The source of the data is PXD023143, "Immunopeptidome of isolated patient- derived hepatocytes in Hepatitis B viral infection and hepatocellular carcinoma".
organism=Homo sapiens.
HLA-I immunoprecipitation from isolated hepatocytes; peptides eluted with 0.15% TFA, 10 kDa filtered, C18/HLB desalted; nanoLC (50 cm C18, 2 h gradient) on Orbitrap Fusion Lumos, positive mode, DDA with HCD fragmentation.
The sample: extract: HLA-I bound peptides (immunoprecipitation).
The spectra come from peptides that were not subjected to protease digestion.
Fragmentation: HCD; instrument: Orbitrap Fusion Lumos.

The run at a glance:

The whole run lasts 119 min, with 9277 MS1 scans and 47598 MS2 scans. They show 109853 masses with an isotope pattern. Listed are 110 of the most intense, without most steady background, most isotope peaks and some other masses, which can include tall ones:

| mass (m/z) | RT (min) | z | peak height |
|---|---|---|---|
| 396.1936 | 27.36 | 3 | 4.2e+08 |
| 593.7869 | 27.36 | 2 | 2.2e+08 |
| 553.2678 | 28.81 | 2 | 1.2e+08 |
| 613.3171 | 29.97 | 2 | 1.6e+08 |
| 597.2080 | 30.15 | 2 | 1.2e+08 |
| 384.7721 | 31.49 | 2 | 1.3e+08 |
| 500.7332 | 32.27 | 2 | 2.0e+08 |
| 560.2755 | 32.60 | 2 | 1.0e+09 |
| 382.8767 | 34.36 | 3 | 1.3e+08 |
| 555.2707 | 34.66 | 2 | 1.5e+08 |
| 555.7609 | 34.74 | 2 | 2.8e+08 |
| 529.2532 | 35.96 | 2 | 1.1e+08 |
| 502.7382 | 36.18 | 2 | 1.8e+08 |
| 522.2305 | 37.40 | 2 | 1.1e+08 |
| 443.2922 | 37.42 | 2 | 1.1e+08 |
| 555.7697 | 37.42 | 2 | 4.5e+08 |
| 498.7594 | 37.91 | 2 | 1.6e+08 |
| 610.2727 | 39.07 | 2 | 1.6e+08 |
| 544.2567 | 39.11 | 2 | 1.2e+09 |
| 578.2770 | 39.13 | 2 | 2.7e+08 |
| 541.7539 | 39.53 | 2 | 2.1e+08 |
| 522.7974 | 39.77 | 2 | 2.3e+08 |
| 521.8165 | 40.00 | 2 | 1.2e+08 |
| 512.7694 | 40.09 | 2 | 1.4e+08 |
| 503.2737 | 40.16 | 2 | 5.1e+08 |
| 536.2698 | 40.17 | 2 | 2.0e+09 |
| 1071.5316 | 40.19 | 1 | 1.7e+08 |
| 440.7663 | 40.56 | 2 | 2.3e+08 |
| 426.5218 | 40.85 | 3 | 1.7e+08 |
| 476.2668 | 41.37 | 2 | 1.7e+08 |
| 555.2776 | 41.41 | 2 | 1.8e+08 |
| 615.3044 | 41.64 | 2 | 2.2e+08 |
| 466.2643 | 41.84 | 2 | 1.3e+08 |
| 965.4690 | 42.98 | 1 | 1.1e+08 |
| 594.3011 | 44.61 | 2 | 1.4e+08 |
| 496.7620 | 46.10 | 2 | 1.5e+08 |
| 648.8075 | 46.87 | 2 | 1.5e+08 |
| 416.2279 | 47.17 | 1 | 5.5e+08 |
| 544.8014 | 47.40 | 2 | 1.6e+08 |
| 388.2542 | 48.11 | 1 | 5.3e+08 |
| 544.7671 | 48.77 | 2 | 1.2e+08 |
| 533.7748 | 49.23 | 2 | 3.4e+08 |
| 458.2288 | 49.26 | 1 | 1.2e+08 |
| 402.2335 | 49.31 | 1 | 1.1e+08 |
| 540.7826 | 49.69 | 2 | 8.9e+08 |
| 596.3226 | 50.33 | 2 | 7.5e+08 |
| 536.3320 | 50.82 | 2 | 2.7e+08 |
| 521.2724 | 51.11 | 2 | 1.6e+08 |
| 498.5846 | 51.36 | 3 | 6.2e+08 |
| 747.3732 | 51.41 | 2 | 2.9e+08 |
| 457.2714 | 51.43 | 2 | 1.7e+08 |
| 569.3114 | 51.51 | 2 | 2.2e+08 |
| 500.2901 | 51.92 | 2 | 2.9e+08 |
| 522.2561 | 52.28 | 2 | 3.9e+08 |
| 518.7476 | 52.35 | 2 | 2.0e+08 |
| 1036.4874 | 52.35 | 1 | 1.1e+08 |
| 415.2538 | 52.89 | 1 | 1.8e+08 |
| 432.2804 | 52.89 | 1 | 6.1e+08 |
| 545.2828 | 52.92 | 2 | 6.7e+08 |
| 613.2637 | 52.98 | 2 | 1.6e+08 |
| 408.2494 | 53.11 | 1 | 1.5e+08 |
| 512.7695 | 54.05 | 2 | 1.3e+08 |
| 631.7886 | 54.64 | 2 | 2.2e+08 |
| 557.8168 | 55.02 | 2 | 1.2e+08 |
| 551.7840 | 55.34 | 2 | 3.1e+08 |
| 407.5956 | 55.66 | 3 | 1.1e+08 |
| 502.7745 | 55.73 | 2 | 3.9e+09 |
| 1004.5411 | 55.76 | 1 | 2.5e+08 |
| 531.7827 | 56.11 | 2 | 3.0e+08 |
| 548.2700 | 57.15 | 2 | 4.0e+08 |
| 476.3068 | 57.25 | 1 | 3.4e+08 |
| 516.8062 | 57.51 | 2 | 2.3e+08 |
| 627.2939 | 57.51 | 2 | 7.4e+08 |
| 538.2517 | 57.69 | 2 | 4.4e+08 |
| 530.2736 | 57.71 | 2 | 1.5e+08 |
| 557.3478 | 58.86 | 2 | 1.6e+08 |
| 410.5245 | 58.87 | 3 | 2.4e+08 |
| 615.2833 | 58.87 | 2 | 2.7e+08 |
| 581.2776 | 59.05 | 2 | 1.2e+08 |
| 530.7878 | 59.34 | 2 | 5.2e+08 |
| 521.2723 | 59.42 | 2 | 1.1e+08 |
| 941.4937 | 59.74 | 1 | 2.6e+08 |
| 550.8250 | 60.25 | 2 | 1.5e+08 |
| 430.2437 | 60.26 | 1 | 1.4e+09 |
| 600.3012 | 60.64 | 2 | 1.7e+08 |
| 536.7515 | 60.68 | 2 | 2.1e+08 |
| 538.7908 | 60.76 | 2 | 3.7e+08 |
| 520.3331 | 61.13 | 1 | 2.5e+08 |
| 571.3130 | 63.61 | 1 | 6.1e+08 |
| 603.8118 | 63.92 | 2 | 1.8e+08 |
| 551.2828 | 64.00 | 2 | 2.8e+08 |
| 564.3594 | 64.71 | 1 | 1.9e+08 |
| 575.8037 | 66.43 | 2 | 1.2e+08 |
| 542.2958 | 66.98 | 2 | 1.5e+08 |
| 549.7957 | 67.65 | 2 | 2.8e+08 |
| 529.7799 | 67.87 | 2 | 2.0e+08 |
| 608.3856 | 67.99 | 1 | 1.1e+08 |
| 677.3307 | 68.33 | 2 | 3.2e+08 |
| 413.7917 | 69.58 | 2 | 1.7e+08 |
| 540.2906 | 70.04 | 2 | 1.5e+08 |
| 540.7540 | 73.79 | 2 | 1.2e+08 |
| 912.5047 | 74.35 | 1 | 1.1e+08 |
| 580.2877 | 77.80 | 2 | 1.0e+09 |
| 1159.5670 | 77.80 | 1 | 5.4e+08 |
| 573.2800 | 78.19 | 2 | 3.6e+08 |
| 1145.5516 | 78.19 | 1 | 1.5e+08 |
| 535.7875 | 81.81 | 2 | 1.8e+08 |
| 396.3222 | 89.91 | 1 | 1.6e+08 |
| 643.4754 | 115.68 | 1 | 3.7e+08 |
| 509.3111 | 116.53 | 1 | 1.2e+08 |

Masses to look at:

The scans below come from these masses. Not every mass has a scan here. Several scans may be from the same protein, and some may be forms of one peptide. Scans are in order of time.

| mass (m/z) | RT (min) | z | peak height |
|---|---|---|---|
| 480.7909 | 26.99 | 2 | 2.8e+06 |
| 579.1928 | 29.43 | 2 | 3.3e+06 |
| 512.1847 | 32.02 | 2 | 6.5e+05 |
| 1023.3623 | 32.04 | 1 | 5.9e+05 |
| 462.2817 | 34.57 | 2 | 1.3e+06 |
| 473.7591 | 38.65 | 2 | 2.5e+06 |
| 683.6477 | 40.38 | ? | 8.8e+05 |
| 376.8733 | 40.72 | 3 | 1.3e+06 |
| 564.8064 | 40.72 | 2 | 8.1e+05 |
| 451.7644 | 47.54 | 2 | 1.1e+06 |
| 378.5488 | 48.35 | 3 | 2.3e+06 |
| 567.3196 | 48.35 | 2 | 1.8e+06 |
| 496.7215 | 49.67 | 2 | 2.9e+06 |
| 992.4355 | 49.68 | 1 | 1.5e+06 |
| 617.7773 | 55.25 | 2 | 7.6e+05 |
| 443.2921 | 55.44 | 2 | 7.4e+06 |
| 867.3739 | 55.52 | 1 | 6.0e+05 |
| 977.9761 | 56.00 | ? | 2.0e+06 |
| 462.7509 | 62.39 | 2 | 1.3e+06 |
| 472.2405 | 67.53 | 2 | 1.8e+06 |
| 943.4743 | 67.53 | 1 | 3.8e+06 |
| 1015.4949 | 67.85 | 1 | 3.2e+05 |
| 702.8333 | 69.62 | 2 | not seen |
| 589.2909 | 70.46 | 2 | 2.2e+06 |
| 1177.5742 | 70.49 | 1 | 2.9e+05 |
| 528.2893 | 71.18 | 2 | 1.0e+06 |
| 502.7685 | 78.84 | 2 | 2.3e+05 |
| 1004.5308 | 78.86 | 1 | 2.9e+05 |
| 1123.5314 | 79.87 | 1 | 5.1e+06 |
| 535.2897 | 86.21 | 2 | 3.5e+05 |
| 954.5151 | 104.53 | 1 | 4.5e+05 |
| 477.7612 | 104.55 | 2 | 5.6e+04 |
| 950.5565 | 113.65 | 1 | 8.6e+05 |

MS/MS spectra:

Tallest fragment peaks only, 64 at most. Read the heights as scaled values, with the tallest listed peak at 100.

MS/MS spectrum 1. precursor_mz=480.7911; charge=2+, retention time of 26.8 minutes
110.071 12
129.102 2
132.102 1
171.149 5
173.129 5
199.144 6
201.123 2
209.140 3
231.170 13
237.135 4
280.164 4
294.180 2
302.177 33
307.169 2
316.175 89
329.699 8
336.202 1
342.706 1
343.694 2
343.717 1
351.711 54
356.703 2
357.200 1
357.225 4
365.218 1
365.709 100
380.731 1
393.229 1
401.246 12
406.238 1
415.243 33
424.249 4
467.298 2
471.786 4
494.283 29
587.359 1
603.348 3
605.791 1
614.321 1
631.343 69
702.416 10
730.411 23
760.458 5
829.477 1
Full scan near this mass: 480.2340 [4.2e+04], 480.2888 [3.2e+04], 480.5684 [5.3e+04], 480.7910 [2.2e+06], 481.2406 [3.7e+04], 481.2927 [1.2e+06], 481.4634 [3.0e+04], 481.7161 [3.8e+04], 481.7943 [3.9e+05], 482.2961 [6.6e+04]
Identified fragments:
132.102  y1 +L
231.170  y2 +V
467.298  y4 +HV
760.458  y6 +RH
380.731  y6 2+
201.123  b2 +TV
357.225  b3 +R
494.283  b4 +H
631.343  b5 +H
316.175  b5 2+
730.411  b6 +V
365.709  b6 2+
829.477  b7 +V
415.243  b7 2+
614.321  b5-NH3
307.169  b5-H2O 2+
356.703  b6-H2O 2+
357.200  b6-NH3 2+
406.238  b7-H2O 2+
173.129  a2
603.348  a5
702.416  a6
471.786  precursor-H2O 2+
171.149  internal VV-CO
199.144  internal VV
209.140  internal HV-CO
237.135  internal HV
336.202  internal HVV
110.071  immonium H
ID: TVRHHVVL
How sure: 0.99

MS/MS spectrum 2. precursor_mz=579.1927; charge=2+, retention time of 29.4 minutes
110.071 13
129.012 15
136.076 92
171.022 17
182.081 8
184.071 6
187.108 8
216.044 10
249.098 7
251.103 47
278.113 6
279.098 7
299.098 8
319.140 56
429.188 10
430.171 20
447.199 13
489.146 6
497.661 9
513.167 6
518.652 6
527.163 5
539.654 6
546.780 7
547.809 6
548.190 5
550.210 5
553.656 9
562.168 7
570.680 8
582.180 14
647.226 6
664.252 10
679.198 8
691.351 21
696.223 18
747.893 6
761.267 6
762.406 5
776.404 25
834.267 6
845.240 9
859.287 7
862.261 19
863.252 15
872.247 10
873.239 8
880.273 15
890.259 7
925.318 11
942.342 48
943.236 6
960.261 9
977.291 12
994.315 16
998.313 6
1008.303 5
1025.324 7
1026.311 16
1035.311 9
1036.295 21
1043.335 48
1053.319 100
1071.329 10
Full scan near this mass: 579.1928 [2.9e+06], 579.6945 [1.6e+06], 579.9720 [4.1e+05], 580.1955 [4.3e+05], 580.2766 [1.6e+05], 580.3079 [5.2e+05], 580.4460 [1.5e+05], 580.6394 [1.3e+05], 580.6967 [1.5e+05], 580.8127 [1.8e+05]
Identified fragments: none
ID: no reliable match

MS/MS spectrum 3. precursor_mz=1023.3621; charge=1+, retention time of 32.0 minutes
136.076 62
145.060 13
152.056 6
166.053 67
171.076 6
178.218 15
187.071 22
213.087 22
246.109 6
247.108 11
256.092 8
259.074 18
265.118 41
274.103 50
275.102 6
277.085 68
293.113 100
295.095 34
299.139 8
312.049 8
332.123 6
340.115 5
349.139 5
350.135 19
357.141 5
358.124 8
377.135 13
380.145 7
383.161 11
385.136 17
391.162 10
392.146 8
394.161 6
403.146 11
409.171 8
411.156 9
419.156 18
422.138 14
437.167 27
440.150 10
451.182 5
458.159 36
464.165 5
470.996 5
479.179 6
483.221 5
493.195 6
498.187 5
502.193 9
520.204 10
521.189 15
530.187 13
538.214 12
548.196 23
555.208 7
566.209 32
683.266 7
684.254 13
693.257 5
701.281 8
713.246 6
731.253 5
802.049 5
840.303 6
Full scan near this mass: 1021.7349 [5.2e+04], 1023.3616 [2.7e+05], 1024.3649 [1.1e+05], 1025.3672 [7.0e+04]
Identified fragments:
166.053  y1 +M[Oxidation]
295.095  y2 +E
458.159  y3 +Y
731.253  y6 +SGE
293.113  b2 +YE
380.145  b3 +S
437.167  b4 +G
566.209  b5 +E
277.085  y2-H2O
394.161  y3-CH4SO
440.150  y3-H2O
713.246  y6-H2O
419.156  b4-H2O
548.196  b5-H2O
840.303  b7-H2O
265.118  a2
409.171  a4
538.214  a5
145.060  internal SG
187.071  internal GE
256.092  internal ESG-H2O
274.103  internal ESG
332.123  internal GEY-H2O
350.135  internal GEY
403.146  internal ESGE
479.179  internal GEYE
136.076  immonium Y
ID: YESGEYEM[Oxidation]
How sure: 0.99

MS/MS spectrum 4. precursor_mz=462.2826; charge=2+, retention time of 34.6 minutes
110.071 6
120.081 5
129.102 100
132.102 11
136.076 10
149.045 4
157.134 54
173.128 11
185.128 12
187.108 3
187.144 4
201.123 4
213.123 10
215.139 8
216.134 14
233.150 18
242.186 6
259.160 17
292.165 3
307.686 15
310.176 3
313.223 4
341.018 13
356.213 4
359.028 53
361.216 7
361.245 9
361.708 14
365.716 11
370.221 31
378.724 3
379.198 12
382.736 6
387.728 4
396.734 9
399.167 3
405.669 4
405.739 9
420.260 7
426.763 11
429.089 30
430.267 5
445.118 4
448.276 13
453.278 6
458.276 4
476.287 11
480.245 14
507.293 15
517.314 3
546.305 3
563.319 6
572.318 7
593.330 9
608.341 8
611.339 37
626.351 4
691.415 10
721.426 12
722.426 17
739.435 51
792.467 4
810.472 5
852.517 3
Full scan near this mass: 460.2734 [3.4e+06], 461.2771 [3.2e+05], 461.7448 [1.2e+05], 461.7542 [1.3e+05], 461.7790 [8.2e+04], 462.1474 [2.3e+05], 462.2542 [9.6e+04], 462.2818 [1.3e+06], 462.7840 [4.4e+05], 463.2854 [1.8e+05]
Identified fragments:
132.102  y1 +L
233.150  y2 +T
361.245  y3 +K
448.276  y4 +S
611.339  y5 +Y
739.435  y6 +K
370.221  y6 2+
852.517  y7 +L
426.763  y7 2+
185.128  b2 +AL
313.223  b3 +K
476.287  b4 +Y
563.319  b5 +S
691.415  b6 +K
792.467  b7 +T
396.734  b7 2+
215.139  y2-H2O
430.267  y4-H2O
593.330  y5-H2O
721.426  y6-H2O
361.216  y6-H2O 2+
361.708  y6-NH3 2+
458.276  b4-H2O
387.728  b7-H2O 2+
157.134  a2
453.278  precursor-H2O 2+
216.134  internal SK
242.186  internal LK
292.165  internal KY
379.198  internal KYS
480.245  internal YSKT
507.293  internal KYSK
136.076  immonium Y
ID: ALKYSKTL
How sure: 0.99

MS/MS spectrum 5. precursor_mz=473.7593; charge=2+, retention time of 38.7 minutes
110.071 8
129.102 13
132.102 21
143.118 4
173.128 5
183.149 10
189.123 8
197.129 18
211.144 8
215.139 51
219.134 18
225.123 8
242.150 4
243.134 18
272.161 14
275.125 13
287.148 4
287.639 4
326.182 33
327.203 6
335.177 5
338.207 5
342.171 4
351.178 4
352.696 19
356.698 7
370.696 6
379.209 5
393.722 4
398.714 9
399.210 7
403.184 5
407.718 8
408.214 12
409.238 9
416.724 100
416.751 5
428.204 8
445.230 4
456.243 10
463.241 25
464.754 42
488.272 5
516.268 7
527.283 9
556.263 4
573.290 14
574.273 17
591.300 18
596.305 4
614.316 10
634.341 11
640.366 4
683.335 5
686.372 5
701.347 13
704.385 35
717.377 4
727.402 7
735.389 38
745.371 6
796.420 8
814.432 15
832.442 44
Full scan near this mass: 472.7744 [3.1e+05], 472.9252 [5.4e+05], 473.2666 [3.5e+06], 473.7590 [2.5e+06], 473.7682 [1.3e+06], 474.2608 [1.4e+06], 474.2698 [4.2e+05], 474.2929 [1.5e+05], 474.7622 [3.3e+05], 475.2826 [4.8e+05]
Identified fragments:
132.102  y1 +L
189.123  y2 +G
326.182  y3 +H
463.241  y4 +H
591.300  y5 +Q
704.385  y6 +L
352.696  y6 2+
409.238  y7 2+ +L
243.134  b2 +EL
408.214  b7 2+
445.230  y4-H2O
574.273  y5-NH3
287.639  y5-NH3 2+
225.123  b2-H2O
338.207  b3-H2O
370.696  b6-H2O 2+
399.210  b7-H2O 2+
215.139  a2
464.754  precursor-H2O 2+
242.150  internal LQ
275.125  internal HH
379.209  internal LQH
403.184  internal QHH
516.268  internal LQHH
110.071  immonium H
ID: ELLQHHGL
How sure: 0.99

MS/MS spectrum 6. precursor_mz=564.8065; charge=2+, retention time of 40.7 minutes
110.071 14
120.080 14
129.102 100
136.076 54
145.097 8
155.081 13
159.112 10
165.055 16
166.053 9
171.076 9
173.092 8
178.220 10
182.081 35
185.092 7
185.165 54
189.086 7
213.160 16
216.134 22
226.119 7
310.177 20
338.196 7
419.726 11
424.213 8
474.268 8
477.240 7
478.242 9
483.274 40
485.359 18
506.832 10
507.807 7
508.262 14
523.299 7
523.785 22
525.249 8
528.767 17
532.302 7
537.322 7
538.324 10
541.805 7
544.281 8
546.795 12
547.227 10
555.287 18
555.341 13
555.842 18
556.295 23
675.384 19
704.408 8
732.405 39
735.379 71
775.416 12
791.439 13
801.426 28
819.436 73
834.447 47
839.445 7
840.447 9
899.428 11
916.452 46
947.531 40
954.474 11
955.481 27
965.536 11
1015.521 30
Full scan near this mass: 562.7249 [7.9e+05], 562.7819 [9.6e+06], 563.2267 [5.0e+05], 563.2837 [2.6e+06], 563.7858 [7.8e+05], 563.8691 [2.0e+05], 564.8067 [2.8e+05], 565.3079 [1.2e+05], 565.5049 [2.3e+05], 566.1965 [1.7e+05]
Identified fragments:
182.081  y1 +Y
310.177  y2 +K
801.426  y6
916.452  y7 +D
1015.521  y8 +V
508.262  y8 2+
213.160  b2 +IV
732.405  b6
819.436  b7 +S
947.531  b8 +K
474.268  b8 2+
899.428  y7-NH3
185.165  a2
704.408  a6
791.439  a7
556.295  precursor-NH3 2+
120.080  immonium F
136.076  immonium Y
ID: IVDRFTSKY
How sure: 0.99

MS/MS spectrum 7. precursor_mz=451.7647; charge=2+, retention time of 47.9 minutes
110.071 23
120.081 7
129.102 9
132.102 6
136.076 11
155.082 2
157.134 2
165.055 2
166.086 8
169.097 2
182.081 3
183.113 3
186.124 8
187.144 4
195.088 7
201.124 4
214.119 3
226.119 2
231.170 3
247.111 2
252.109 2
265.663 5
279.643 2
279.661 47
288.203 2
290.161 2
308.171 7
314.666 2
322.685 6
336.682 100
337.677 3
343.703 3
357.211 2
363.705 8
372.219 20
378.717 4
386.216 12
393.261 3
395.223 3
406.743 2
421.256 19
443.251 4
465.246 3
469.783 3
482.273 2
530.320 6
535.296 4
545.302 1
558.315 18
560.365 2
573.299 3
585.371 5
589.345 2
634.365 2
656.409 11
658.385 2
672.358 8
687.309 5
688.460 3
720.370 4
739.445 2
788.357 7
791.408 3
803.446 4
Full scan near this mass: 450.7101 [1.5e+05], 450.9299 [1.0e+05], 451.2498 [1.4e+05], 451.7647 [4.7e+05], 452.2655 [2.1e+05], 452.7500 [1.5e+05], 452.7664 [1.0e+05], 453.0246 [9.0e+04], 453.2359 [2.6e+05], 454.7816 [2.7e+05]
Identified fragments:
132.102  y1 +L
231.170  y2 +V
482.273  y4 +HN
195.088  b2 +HG
308.171  b3 +L
421.256  b4 +I
558.315  b5 +H
279.661  b5 2+
672.358  b6 +N
336.682  b6 2+
386.216  b7 2+ +V
465.246  y4-NH3
290.161  b3-H2O
393.261  a4
530.320  a5
443.251  precursor-NH3 2+
186.124  internal NV-CO
214.119  internal NV
252.109  internal HN
110.071  immonium H
ID: HGLIHNVL
How sure: 0.90

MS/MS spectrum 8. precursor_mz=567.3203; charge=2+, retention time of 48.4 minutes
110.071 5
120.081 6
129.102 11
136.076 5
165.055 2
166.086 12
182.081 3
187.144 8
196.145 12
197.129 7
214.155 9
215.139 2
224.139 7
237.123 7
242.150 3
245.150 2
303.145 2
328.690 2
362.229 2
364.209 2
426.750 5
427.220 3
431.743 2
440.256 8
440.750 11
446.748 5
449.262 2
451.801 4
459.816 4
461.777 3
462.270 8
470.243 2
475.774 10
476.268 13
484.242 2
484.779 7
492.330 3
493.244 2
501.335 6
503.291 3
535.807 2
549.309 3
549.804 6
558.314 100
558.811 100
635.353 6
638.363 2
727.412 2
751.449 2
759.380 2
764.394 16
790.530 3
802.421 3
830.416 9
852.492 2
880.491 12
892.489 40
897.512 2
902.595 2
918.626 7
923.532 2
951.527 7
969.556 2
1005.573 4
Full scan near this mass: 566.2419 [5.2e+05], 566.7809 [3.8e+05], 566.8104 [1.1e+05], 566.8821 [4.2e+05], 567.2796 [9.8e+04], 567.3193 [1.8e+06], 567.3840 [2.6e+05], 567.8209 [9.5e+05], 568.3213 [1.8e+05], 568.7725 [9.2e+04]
Identified fragments:
166.086  y1 +F
237.123  y2 +A
635.353  y5 +RLE
764.394  y6 +E
892.489  y7 +K
446.748  y7 2+
1005.573  y8 +L
503.291  y8 2+
242.150  b2 +QL
897.512  b7
449.262  b7 2+
484.779  b8 2+ +A
224.139  b2-H2O
638.363  b5-NH3
751.449  b6-NH3
880.491  b7-NH3
440.256  b7-H2O 2+
440.750  b7-NH3 2+
951.527  b8-NH3
475.774  b8-H2O 2+
476.268  b8-NH3 2+
214.155  a2
558.314  precursor-H2O 2+
558.811  precursor-NH3 2+
120.081  immonium F
ID: QLKERLEAF
How sure: 0.99

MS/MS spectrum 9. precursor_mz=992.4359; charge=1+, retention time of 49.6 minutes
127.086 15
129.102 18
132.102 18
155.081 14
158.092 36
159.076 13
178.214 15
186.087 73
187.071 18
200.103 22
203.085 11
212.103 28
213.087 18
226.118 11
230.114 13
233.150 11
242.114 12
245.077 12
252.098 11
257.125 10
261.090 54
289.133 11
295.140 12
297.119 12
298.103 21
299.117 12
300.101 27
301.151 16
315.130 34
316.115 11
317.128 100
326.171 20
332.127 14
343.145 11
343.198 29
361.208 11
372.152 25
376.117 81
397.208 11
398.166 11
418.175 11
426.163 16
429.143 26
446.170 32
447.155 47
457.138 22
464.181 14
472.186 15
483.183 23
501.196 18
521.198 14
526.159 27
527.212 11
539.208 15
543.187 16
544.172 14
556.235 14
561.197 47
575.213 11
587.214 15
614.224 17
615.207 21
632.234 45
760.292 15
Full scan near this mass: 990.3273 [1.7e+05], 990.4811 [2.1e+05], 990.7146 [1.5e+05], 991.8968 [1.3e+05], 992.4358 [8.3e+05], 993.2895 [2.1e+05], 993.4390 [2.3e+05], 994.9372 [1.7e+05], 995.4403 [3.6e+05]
Identified fragments:
132.102  y1 +L
233.150  y2 +T
361.208  y3 +Q
186.087  b2 +NA
317.128  b3 +M
446.170  b4 +E
561.197  b5 +D
632.234  b6 +A
760.292  b7 +Q
343.198  y3-H2O
429.143  b4-NH3
543.187  b5-H2O
544.172  b5-NH3
614.224  b6-H2O
615.207  b6-NH3
158.092  a2
289.133  a3
418.175  a4
298.103  internal EDA-H2O
301.151  internal AQT
315.130  internal DAQ
316.115  internal EDA
332.127  internal AME
376.117  internal MED
447.155  internal AMED
ID: NAMEDAQTL
How sure: 0.99

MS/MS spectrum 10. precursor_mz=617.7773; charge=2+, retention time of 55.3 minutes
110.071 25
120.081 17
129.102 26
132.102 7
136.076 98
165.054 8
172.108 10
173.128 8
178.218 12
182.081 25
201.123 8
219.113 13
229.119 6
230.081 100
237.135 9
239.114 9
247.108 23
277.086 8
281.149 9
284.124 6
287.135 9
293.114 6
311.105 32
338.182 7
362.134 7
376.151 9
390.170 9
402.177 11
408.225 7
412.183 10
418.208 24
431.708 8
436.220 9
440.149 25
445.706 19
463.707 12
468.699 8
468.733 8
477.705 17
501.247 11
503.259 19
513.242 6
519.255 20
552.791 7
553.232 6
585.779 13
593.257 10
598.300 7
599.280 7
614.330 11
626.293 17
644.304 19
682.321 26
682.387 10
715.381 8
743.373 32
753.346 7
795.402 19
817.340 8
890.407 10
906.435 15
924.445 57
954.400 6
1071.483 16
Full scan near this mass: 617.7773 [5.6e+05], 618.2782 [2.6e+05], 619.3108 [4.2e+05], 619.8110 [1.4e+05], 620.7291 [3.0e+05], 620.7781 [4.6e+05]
Identified fragments:
182.081  y1 +Y
281.149  y2 +V
418.208  y3 +H
519.255  y4 +T
682.321  y5 +Y
795.402  y6 +L
924.445  y7 +E
1071.483  y8 +M[Oxidation]
311.105  b2 +YM[Oxidation]
440.149  b3 +E
553.232  b4 +L
817.340  b6 +YT
954.400  b7 +H
477.705  b7 2+
501.247  y4-H2O
906.435  y7-H2O
247.108  b2-CH4SO
376.151  b3-CH4SO
753.346  b6-CH4SO
890.407  b7-CH4SO
468.699  b7-H2O 2+
585.779  precursor-CH4SO 2+
237.135  internal HV
239.114  internal TH
277.086  internal M[Oxidation]E
338.182  internal THV
390.170  internal M[Oxidation]EL
402.177  internal YTH
110.071  immonium H
136.076  immonium Y
ID: YM[Oxidation]ELYTHVY
How sure: 0.99

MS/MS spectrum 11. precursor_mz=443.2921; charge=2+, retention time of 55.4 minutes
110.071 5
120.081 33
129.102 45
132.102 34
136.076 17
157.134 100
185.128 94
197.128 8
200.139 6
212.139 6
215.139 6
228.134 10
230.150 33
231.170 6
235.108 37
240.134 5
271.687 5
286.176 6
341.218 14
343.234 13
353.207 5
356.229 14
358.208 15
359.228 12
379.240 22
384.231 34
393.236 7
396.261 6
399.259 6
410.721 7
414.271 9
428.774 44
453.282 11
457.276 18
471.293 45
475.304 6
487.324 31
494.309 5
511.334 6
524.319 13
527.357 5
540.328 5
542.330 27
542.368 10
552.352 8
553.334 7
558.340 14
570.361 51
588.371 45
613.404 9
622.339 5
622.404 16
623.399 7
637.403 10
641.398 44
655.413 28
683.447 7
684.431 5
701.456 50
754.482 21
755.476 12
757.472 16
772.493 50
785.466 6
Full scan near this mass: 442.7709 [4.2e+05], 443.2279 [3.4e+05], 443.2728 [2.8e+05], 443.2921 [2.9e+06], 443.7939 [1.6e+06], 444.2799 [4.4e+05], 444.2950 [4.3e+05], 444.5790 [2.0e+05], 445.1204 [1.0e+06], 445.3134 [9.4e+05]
Identified fragments:
132.102  y1 +L
231.170  y2 +V
359.228  y3 +Q
487.324  y4 +K
588.371  y5 +T
701.456  y6 +L
772.493  y7 +A
185.128  b2 +IA
399.259  b4 +LT
527.357  b5 +K
655.413  b6 +Q
754.482  b7 +V
341.218  y3-H2O
570.361  y5-H2O
286.176  y5-NH3 2+
683.447  y6-H2O
684.431  y6-NH3
637.403  b6-H2O
157.134  a2
197.128  internal LT-H2O
200.139  internal QV-CO
212.139  internal TK-H2O
215.139  internal LT
228.134  internal QV
230.150  internal TK
343.234  internal LTK
356.229  internal KQV
358.208  internal TKQ
414.271  internal ALTK
457.276  internal TKQV
471.293  internal LTKQ
ID: IALTKQVL
How sure: 0.99

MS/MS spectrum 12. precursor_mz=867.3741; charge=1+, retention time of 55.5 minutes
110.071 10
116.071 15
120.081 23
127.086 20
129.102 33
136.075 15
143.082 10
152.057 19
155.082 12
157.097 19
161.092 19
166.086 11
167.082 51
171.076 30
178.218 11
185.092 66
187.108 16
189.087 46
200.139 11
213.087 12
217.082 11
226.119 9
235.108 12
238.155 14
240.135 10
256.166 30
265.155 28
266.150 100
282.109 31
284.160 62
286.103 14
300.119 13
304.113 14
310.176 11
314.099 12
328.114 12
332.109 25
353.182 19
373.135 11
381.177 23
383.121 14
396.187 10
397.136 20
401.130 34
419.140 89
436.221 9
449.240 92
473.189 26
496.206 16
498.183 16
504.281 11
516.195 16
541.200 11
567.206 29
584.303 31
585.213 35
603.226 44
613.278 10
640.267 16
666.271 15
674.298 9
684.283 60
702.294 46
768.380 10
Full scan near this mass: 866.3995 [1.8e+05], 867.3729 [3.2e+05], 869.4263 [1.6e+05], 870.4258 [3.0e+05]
Identified fragments:
166.086  y1 +F
265.155  y2 +V
449.240  y4 +PS
189.087  b2 +ST
304.113  b3 +D
419.140  b4 +D
516.195  b5 +P
603.226  b6 +S
702.294  b7 +V
401.130  b4-H2O
498.183  b5-H2O
585.213  b6-H2O
684.283  b7-H2O
161.092  a2
674.298  a7
266.150  internal PSV-H2O
282.109  internal DPS-H2O
284.160  internal PSV
300.119  internal DPS
314.099  internal TDD-H2O
328.114  internal DDP
332.109  internal TDD
120.081  immonium F
ID: STDDPSVF
How sure: 0.99

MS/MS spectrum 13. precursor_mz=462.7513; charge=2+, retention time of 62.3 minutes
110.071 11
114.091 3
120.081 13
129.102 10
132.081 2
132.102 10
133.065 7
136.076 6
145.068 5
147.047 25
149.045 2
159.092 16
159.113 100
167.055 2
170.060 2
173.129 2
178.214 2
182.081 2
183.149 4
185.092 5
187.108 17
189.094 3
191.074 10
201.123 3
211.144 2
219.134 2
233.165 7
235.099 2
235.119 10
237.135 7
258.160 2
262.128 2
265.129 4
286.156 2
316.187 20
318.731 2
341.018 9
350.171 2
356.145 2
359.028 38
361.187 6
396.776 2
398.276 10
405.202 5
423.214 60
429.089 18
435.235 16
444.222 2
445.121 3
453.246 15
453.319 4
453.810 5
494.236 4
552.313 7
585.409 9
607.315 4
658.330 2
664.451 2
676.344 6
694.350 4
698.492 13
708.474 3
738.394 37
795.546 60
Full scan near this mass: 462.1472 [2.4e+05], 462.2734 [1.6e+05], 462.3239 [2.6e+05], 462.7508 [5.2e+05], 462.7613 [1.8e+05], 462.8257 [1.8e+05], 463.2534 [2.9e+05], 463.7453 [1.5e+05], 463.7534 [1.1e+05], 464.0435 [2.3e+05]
Identified fragments:
132.102  y1 +L
219.134  y2 +S
316.187  y3 +P
453.246  y4 +H
552.313  y5 +V
738.394  y6 +W
187.108  b2 +SV
114.091  y1-H2O
201.123  y2-H2O
435.235  y4-H2O
159.113  a2
423.214  internal WVH
110.071  immonium H
159.092  immonium W
ID: SVWVHPSL
How sure: 0.99

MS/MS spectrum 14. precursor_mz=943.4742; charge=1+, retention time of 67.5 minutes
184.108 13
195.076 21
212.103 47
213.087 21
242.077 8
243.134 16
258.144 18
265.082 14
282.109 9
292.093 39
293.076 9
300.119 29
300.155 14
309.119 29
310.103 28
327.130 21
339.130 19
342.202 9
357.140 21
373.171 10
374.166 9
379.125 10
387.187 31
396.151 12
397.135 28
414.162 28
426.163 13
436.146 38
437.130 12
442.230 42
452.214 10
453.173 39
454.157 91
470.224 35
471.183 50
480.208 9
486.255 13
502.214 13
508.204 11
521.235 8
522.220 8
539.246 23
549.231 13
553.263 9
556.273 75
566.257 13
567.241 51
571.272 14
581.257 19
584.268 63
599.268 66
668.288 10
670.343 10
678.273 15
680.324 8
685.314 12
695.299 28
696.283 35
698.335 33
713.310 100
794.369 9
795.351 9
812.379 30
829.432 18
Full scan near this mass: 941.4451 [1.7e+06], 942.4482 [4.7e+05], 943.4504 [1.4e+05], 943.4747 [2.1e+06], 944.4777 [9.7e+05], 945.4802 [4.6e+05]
Identified fragments:
829.432  y8
212.103  b2 +NP
327.130  b3 +D
414.162  b4 +S
471.183  b5 +G
584.268  b6 +L
713.310  b7 +E
812.379  b8 +V
342.202  y3-H2O
396.151  b4-H2O
397.135  b4-NH3
453.173  b5-H2O
454.157  b5-NH3
566.257  b6-H2O
567.241  b6-NH3
695.299  b7-H2O
696.283  b7-NH3
794.369  b8-H2O
795.351  b8-NH3
184.108  a2
556.273  a6
685.314  a7
213.087  internal PD
243.134  internal LE
258.144  internal SGL
282.109  internal PDS-H2O
300.119  internal PDS
300.155  internal GLE
357.140  internal PDSG
373.171  internal DSGL
387.187  internal SGLE
470.224  internal PDSGL
599.268  internal PDSGLE
ID: NPDSGLEVL
How sure: 0.99

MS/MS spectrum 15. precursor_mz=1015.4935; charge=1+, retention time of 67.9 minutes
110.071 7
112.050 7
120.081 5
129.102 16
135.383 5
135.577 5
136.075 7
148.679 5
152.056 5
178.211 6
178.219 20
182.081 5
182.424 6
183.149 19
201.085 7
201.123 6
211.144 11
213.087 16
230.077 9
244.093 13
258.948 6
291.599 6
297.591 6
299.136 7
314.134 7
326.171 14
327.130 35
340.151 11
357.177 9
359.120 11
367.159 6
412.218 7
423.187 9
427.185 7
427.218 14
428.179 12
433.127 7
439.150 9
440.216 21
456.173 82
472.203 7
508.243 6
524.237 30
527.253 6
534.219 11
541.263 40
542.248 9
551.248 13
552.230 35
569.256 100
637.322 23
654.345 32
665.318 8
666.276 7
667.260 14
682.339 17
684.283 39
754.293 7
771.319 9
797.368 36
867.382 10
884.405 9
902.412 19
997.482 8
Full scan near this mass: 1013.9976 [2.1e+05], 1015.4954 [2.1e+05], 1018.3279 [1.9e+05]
Identified fragments:
902.412  y8
211.144  b2 +LP
326.171  b3 +D
440.216  b4 +N
569.256  b5 +E
682.339  b6 +L
797.368  b7 +D
884.405  b8 +S
201.123  y2-H2O
423.187  b4-NH3
551.248  b5-H2O
552.230  b5-NH3
665.318  b6-NH3
867.382  b8-NH3
183.149  a2
412.218  a4
541.263  a5
654.345  a6
997.482  precursor-H2O
327.130  internal PDN
357.177  internal NEL
359.120  internal DNE
456.173  internal PDNE
472.203  internal DNEL
684.283  internal PDNELD
ID: LPDNELDSL
How sure: 0.99

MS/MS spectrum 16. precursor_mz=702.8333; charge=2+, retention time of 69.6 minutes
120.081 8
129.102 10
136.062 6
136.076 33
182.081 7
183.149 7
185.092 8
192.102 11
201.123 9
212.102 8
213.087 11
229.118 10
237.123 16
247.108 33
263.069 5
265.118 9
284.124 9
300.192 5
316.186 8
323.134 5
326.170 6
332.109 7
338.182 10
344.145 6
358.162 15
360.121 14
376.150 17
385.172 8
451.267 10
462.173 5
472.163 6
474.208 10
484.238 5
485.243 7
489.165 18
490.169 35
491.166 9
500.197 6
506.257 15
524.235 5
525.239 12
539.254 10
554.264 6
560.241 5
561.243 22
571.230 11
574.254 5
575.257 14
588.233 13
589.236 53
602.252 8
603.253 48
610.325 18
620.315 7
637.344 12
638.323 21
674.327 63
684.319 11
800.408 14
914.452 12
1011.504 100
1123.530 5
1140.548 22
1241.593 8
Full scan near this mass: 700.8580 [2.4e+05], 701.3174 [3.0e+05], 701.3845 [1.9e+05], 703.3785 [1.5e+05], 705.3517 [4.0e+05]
Identified fragments:
182.081  y1 +Y
338.182  y2 +R
451.267  y3 +I
637.344  y4 +W
800.408  y5 +Y
914.452  y6 +N
1011.504  y7 +P
506.257  y7 2+
1140.548  y8 +E
1241.593  y9 +T
265.118  b2 +YT
620.315  y4-NH3
1123.530  y8-NH3
247.108  b2-H2O
376.150  b3-H2O
588.233  b5-NH3
237.123  a2
561.243  internal PNYW
674.327  internal PNYWI
136.076  immonium Y
ID: YTEPNYWIRY
How sure: 0.99

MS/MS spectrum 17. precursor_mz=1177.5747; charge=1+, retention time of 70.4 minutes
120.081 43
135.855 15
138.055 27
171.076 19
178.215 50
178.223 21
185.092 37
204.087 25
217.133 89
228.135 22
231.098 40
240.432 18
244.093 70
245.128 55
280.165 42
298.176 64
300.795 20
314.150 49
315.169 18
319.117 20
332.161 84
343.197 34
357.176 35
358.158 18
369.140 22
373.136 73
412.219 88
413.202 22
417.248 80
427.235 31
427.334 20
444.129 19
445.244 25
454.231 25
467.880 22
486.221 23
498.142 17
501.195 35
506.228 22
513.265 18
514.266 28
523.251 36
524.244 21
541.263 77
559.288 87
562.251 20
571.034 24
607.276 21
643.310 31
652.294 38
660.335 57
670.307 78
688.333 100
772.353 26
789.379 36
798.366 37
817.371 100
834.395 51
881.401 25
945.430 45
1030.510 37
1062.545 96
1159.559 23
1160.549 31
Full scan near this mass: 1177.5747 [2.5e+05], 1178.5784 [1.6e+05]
Identified fragments:
1030.510  y9
245.128  b2 +FP
332.161  b3 +S
445.244  b4 +L
559.288  b5 +N
688.333  b6 +E
817.371  b7 +E
945.430  b8 +Q
343.197  y3-H2O
217.133  a2
417.248  a4
660.335  a6
789.379  a7
1159.559  precursor-H2O
1160.549  precursor-NH3
280.165  internal PSL-H2O
298.176  internal PSL
315.169  internal SLN
357.176  internal LNE
373.136  internal NEE
412.219  internal PSLN
486.221  internal LNEE
501.195  internal NEEQ
541.263  internal PSLNE
670.307  internal PSLNEE
120.081  immonium F
ID: FPSLNEEQTL
How sure: 0.99

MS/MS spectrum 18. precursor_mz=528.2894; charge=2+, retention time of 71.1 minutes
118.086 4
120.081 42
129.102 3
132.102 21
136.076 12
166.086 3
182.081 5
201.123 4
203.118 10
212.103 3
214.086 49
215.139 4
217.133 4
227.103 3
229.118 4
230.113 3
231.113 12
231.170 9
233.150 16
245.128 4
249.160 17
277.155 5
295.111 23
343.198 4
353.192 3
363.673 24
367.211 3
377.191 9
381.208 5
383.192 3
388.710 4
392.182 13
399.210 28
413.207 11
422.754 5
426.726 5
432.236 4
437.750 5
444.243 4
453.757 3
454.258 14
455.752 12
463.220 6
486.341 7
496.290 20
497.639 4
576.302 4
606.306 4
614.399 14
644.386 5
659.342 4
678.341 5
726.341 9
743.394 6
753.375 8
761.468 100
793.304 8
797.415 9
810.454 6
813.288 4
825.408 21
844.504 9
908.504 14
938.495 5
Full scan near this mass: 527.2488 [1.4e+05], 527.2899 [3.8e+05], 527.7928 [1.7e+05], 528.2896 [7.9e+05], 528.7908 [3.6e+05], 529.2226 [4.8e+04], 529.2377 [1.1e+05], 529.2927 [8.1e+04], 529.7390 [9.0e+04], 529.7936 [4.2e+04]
Identified fragments:
118.086  y1 +V
231.170  y2 +L
486.341  y4 +RV
614.399  y5 +Q
761.468  y6 +F
908.504  y7 +M[Oxidation]
295.111  b2 +FM[Oxidation]
726.341  b5 +FQR
363.673  b5 2+
825.408  b6 +V
413.207  b6 2+
938.495  b7 +L
844.504  y7-CH4SO
231.113  b2-CH4SO
797.415  a6
496.290  precursor-CH4SO 2+
432.236  internal FQR
120.081  immonium F
ID: FM[Oxidation]FQRVLV
How sure: 0.99

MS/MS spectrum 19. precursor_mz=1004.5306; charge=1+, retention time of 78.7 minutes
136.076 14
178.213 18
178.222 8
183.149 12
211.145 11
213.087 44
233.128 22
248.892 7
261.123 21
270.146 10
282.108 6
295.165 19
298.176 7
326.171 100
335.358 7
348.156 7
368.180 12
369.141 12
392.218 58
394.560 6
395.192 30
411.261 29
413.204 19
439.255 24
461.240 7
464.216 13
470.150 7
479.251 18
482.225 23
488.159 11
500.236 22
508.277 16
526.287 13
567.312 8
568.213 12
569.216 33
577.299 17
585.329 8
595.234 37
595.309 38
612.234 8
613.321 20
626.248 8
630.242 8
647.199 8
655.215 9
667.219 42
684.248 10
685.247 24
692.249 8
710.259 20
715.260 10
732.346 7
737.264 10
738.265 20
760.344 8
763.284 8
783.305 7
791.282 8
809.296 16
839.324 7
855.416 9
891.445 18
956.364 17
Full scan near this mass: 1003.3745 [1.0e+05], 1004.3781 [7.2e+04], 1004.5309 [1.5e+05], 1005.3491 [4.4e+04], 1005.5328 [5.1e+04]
Identified fragments:
295.165  y2 +YL
392.218  y3 +P
479.251  y4 +S
891.445  y8
211.145  b2 +IP
326.171  b3 +D
439.255  b4 +L
526.287  b5 +S
613.321  b6 +S
461.240  y4-H2O
508.277  b5-H2O
595.309  b6-H2O
183.149  a2
298.176  a3
411.261  a4
348.156  internal SPY
413.204  internal PDLS
500.236  internal PDLSS
136.076  immonium Y
ID: IPDLSSPYL
How sure: 0.99

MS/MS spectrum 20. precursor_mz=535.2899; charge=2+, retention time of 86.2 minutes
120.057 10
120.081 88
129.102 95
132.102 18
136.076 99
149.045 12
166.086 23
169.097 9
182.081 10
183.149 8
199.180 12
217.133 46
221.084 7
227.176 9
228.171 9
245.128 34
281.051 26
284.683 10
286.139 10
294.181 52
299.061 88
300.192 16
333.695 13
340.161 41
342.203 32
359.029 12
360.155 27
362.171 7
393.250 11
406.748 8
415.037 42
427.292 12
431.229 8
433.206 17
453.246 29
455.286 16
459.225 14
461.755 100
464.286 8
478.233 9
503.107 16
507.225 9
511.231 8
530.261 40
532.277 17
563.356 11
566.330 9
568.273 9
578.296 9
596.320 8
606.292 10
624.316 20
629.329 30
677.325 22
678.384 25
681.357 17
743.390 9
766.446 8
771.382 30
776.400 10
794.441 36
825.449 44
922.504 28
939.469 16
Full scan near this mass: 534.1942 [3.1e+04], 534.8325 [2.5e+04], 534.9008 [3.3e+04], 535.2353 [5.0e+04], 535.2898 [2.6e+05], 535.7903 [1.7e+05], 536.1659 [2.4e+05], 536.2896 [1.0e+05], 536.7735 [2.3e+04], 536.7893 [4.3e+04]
Identified fragments:
166.086  y1 +F
294.181  y2 +K
393.250  y3 +V
464.286  y4 +A
563.356  y5 +V
678.384  y6 +D
825.449  y7 +F
922.504  y8 +P
461.755  y8 2+
245.128  b2 +FP
507.225  b4 +FD
606.292  b5 +V
677.325  b6 +A
776.400  b7 +V
453.246  y8-NH3 2+
217.133  a2
578.296  a5
286.139  internal DVA
360.155  internal PFD
362.171  internal FDV
433.206  internal FDVA
459.225  internal PFDV
530.261  internal PFDVA
629.329  internal PFDVAV
120.081  immonium F
ID: FPFDVAVKF
How sure: 0.99

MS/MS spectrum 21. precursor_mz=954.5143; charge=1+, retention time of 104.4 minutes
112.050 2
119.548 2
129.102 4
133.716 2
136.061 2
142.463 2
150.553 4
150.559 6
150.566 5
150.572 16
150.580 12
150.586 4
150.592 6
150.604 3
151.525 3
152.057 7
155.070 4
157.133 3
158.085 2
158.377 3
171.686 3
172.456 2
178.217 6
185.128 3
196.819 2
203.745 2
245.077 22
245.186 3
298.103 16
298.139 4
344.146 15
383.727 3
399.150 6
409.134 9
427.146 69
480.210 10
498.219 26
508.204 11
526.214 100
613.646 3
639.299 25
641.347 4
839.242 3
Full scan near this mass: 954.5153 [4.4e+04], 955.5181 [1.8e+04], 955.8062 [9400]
Identified fragments:
245.186  y2 +IL
298.103  b3 +[Gln->pyro-Glu]-QAD
427.146  b4 +E
526.214  b5 +V
639.299  b6 +I
409.134  b4-H2O
508.204  b5-H2O
399.150  a4
498.219  a5
157.133  internal IA-CO
185.128  internal IA
245.077  internal DE
344.146  internal DEV
ID: [Gln->pyro-Glu]-QADEVIAIL
How sure: 0.99

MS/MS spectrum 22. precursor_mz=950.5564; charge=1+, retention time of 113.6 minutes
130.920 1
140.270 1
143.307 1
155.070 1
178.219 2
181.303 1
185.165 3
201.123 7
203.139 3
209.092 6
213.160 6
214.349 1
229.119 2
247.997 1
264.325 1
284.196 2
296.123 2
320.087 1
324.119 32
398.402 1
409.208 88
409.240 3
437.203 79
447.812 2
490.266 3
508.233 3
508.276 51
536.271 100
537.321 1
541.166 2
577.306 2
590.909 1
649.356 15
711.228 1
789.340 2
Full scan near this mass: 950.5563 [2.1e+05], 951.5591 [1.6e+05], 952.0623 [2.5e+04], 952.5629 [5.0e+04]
Identified fragments:
203.139  y2 +AL
209.092  b2 +[Gln->pyro-Glu]-QP
324.119  b3 +D
437.203  b4 +L
536.271  b5 +V
649.356  b6 +L
284.196  y3-H2O
296.123  a3
409.208  a4
508.276  a5
185.165  internal LV-CO
201.123  internal DL-CO
213.160  internal LV
229.119  internal DL
ID: [Gln->pyro-Glu]-QPDLVLVAL
How sure: 0.99

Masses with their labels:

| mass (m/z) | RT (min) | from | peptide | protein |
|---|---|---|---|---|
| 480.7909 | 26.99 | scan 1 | TVRHHVVL | STAB1 |
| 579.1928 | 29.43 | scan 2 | no label | - |
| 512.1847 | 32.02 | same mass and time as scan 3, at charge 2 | YESGEYEM[Oxidation] | DCTN2 |
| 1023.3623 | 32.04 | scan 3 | YESGEYEM[Oxidation] | DCTN2 |
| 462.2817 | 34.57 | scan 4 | ALKYSKTL | AFF4 |
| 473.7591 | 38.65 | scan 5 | ELLQHHGL | STAB1 |
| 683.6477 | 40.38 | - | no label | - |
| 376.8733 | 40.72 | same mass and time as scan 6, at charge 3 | IVDRFTSKY | LTN1 |
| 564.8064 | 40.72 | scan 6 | IVDRFTSKY | LTN1 |
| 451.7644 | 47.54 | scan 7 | HGLIHNVL | FBXL5 |
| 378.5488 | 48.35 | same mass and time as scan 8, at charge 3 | QLKERLEAF | FBXL5 |
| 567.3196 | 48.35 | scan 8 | QLKERLEAF | FBXL5 |
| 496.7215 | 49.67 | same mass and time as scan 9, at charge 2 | NAMEDAQTL | ANXA4 |
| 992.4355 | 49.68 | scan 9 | NAMEDAQTL | ANXA4 |
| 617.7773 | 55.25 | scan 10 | YM[Oxidation]ELYTHVY | CUL1 |
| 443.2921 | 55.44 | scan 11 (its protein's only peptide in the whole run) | IALTKQVL | BORCS7 (rests on one peptide) |
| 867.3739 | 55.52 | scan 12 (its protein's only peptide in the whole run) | STDDPSVF | PRKAB2 (rests on one peptide) |
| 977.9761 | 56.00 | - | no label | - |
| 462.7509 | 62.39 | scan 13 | SVWVHPSL | STAB1 |
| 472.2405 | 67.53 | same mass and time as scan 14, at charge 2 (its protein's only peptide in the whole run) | NPDSGLEVL | DHX33 (rests on one peptide) |
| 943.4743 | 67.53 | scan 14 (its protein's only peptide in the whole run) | NPDSGLEVL | DHX33 (rests on one peptide) |
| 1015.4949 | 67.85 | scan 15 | LPDNELDSL | LTN1 |
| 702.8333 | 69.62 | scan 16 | YTEPNYWIRY | P3H2 |
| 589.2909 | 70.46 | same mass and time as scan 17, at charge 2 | FPSLNEEQTL | ETS2 |
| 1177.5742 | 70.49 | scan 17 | FPSLNEEQTL | ETS2 |
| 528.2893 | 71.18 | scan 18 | FM[Oxidation]FQRVLV | ANXA4 |
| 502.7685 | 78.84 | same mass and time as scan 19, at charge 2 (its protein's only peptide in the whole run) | IPDLSSPYL | TCF7L1 (rests on one peptide) |
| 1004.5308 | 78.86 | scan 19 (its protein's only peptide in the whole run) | IPDLSSPYL | TCF7L1 (rests on one peptide) |
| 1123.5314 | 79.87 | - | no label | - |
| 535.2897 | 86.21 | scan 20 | FPFDVAVKF | TRAPPC11 |
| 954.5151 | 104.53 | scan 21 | [Gln->pyro-Glu]-QADEVIAIL | P3H2 |
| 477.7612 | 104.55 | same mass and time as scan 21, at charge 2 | [Gln->pyro-Glu]-QADEVIAIL | P3H2 |
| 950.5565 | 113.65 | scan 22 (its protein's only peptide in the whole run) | [Gln->pyro-Glu]-QPDLVLVAL | HDAC10 (rests on one peptide) |

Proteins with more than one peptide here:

- Scans 1, 5 and 13: 3 peptides of Stabilin-1 (STAB1, Q9NY15). These scans cover residues 1146-1153, 1186-1193 and 1928-1935 of its 2570 residues.
- Scans 6 and 15: 2 peptides of E3 ubiquitin-protein ligase listerin (LTN1, O94822). These scans cover residues 239-247 and 1593-1601 of its 1766 residues.
- Scans 7 and 8: 2 peptides of F-box/LRR-repeat protein 5 (FBXL5, Q9UKA1). These scans cover residues 111-119 and 318-325 of its 691 residues.
- Scans 9 and 18: 2 peptides of Annexin A4 (ANXA4, P09525). These scans cover residues 15-23 and 146-153 of its 319 residues.
- Scans 16 and 21: 2 peptides of Prolyl 3-hydroxylase 2 (P3H2, Q8IVL5). These scans cover residues 393-402 and 682-690 of its 708 residues.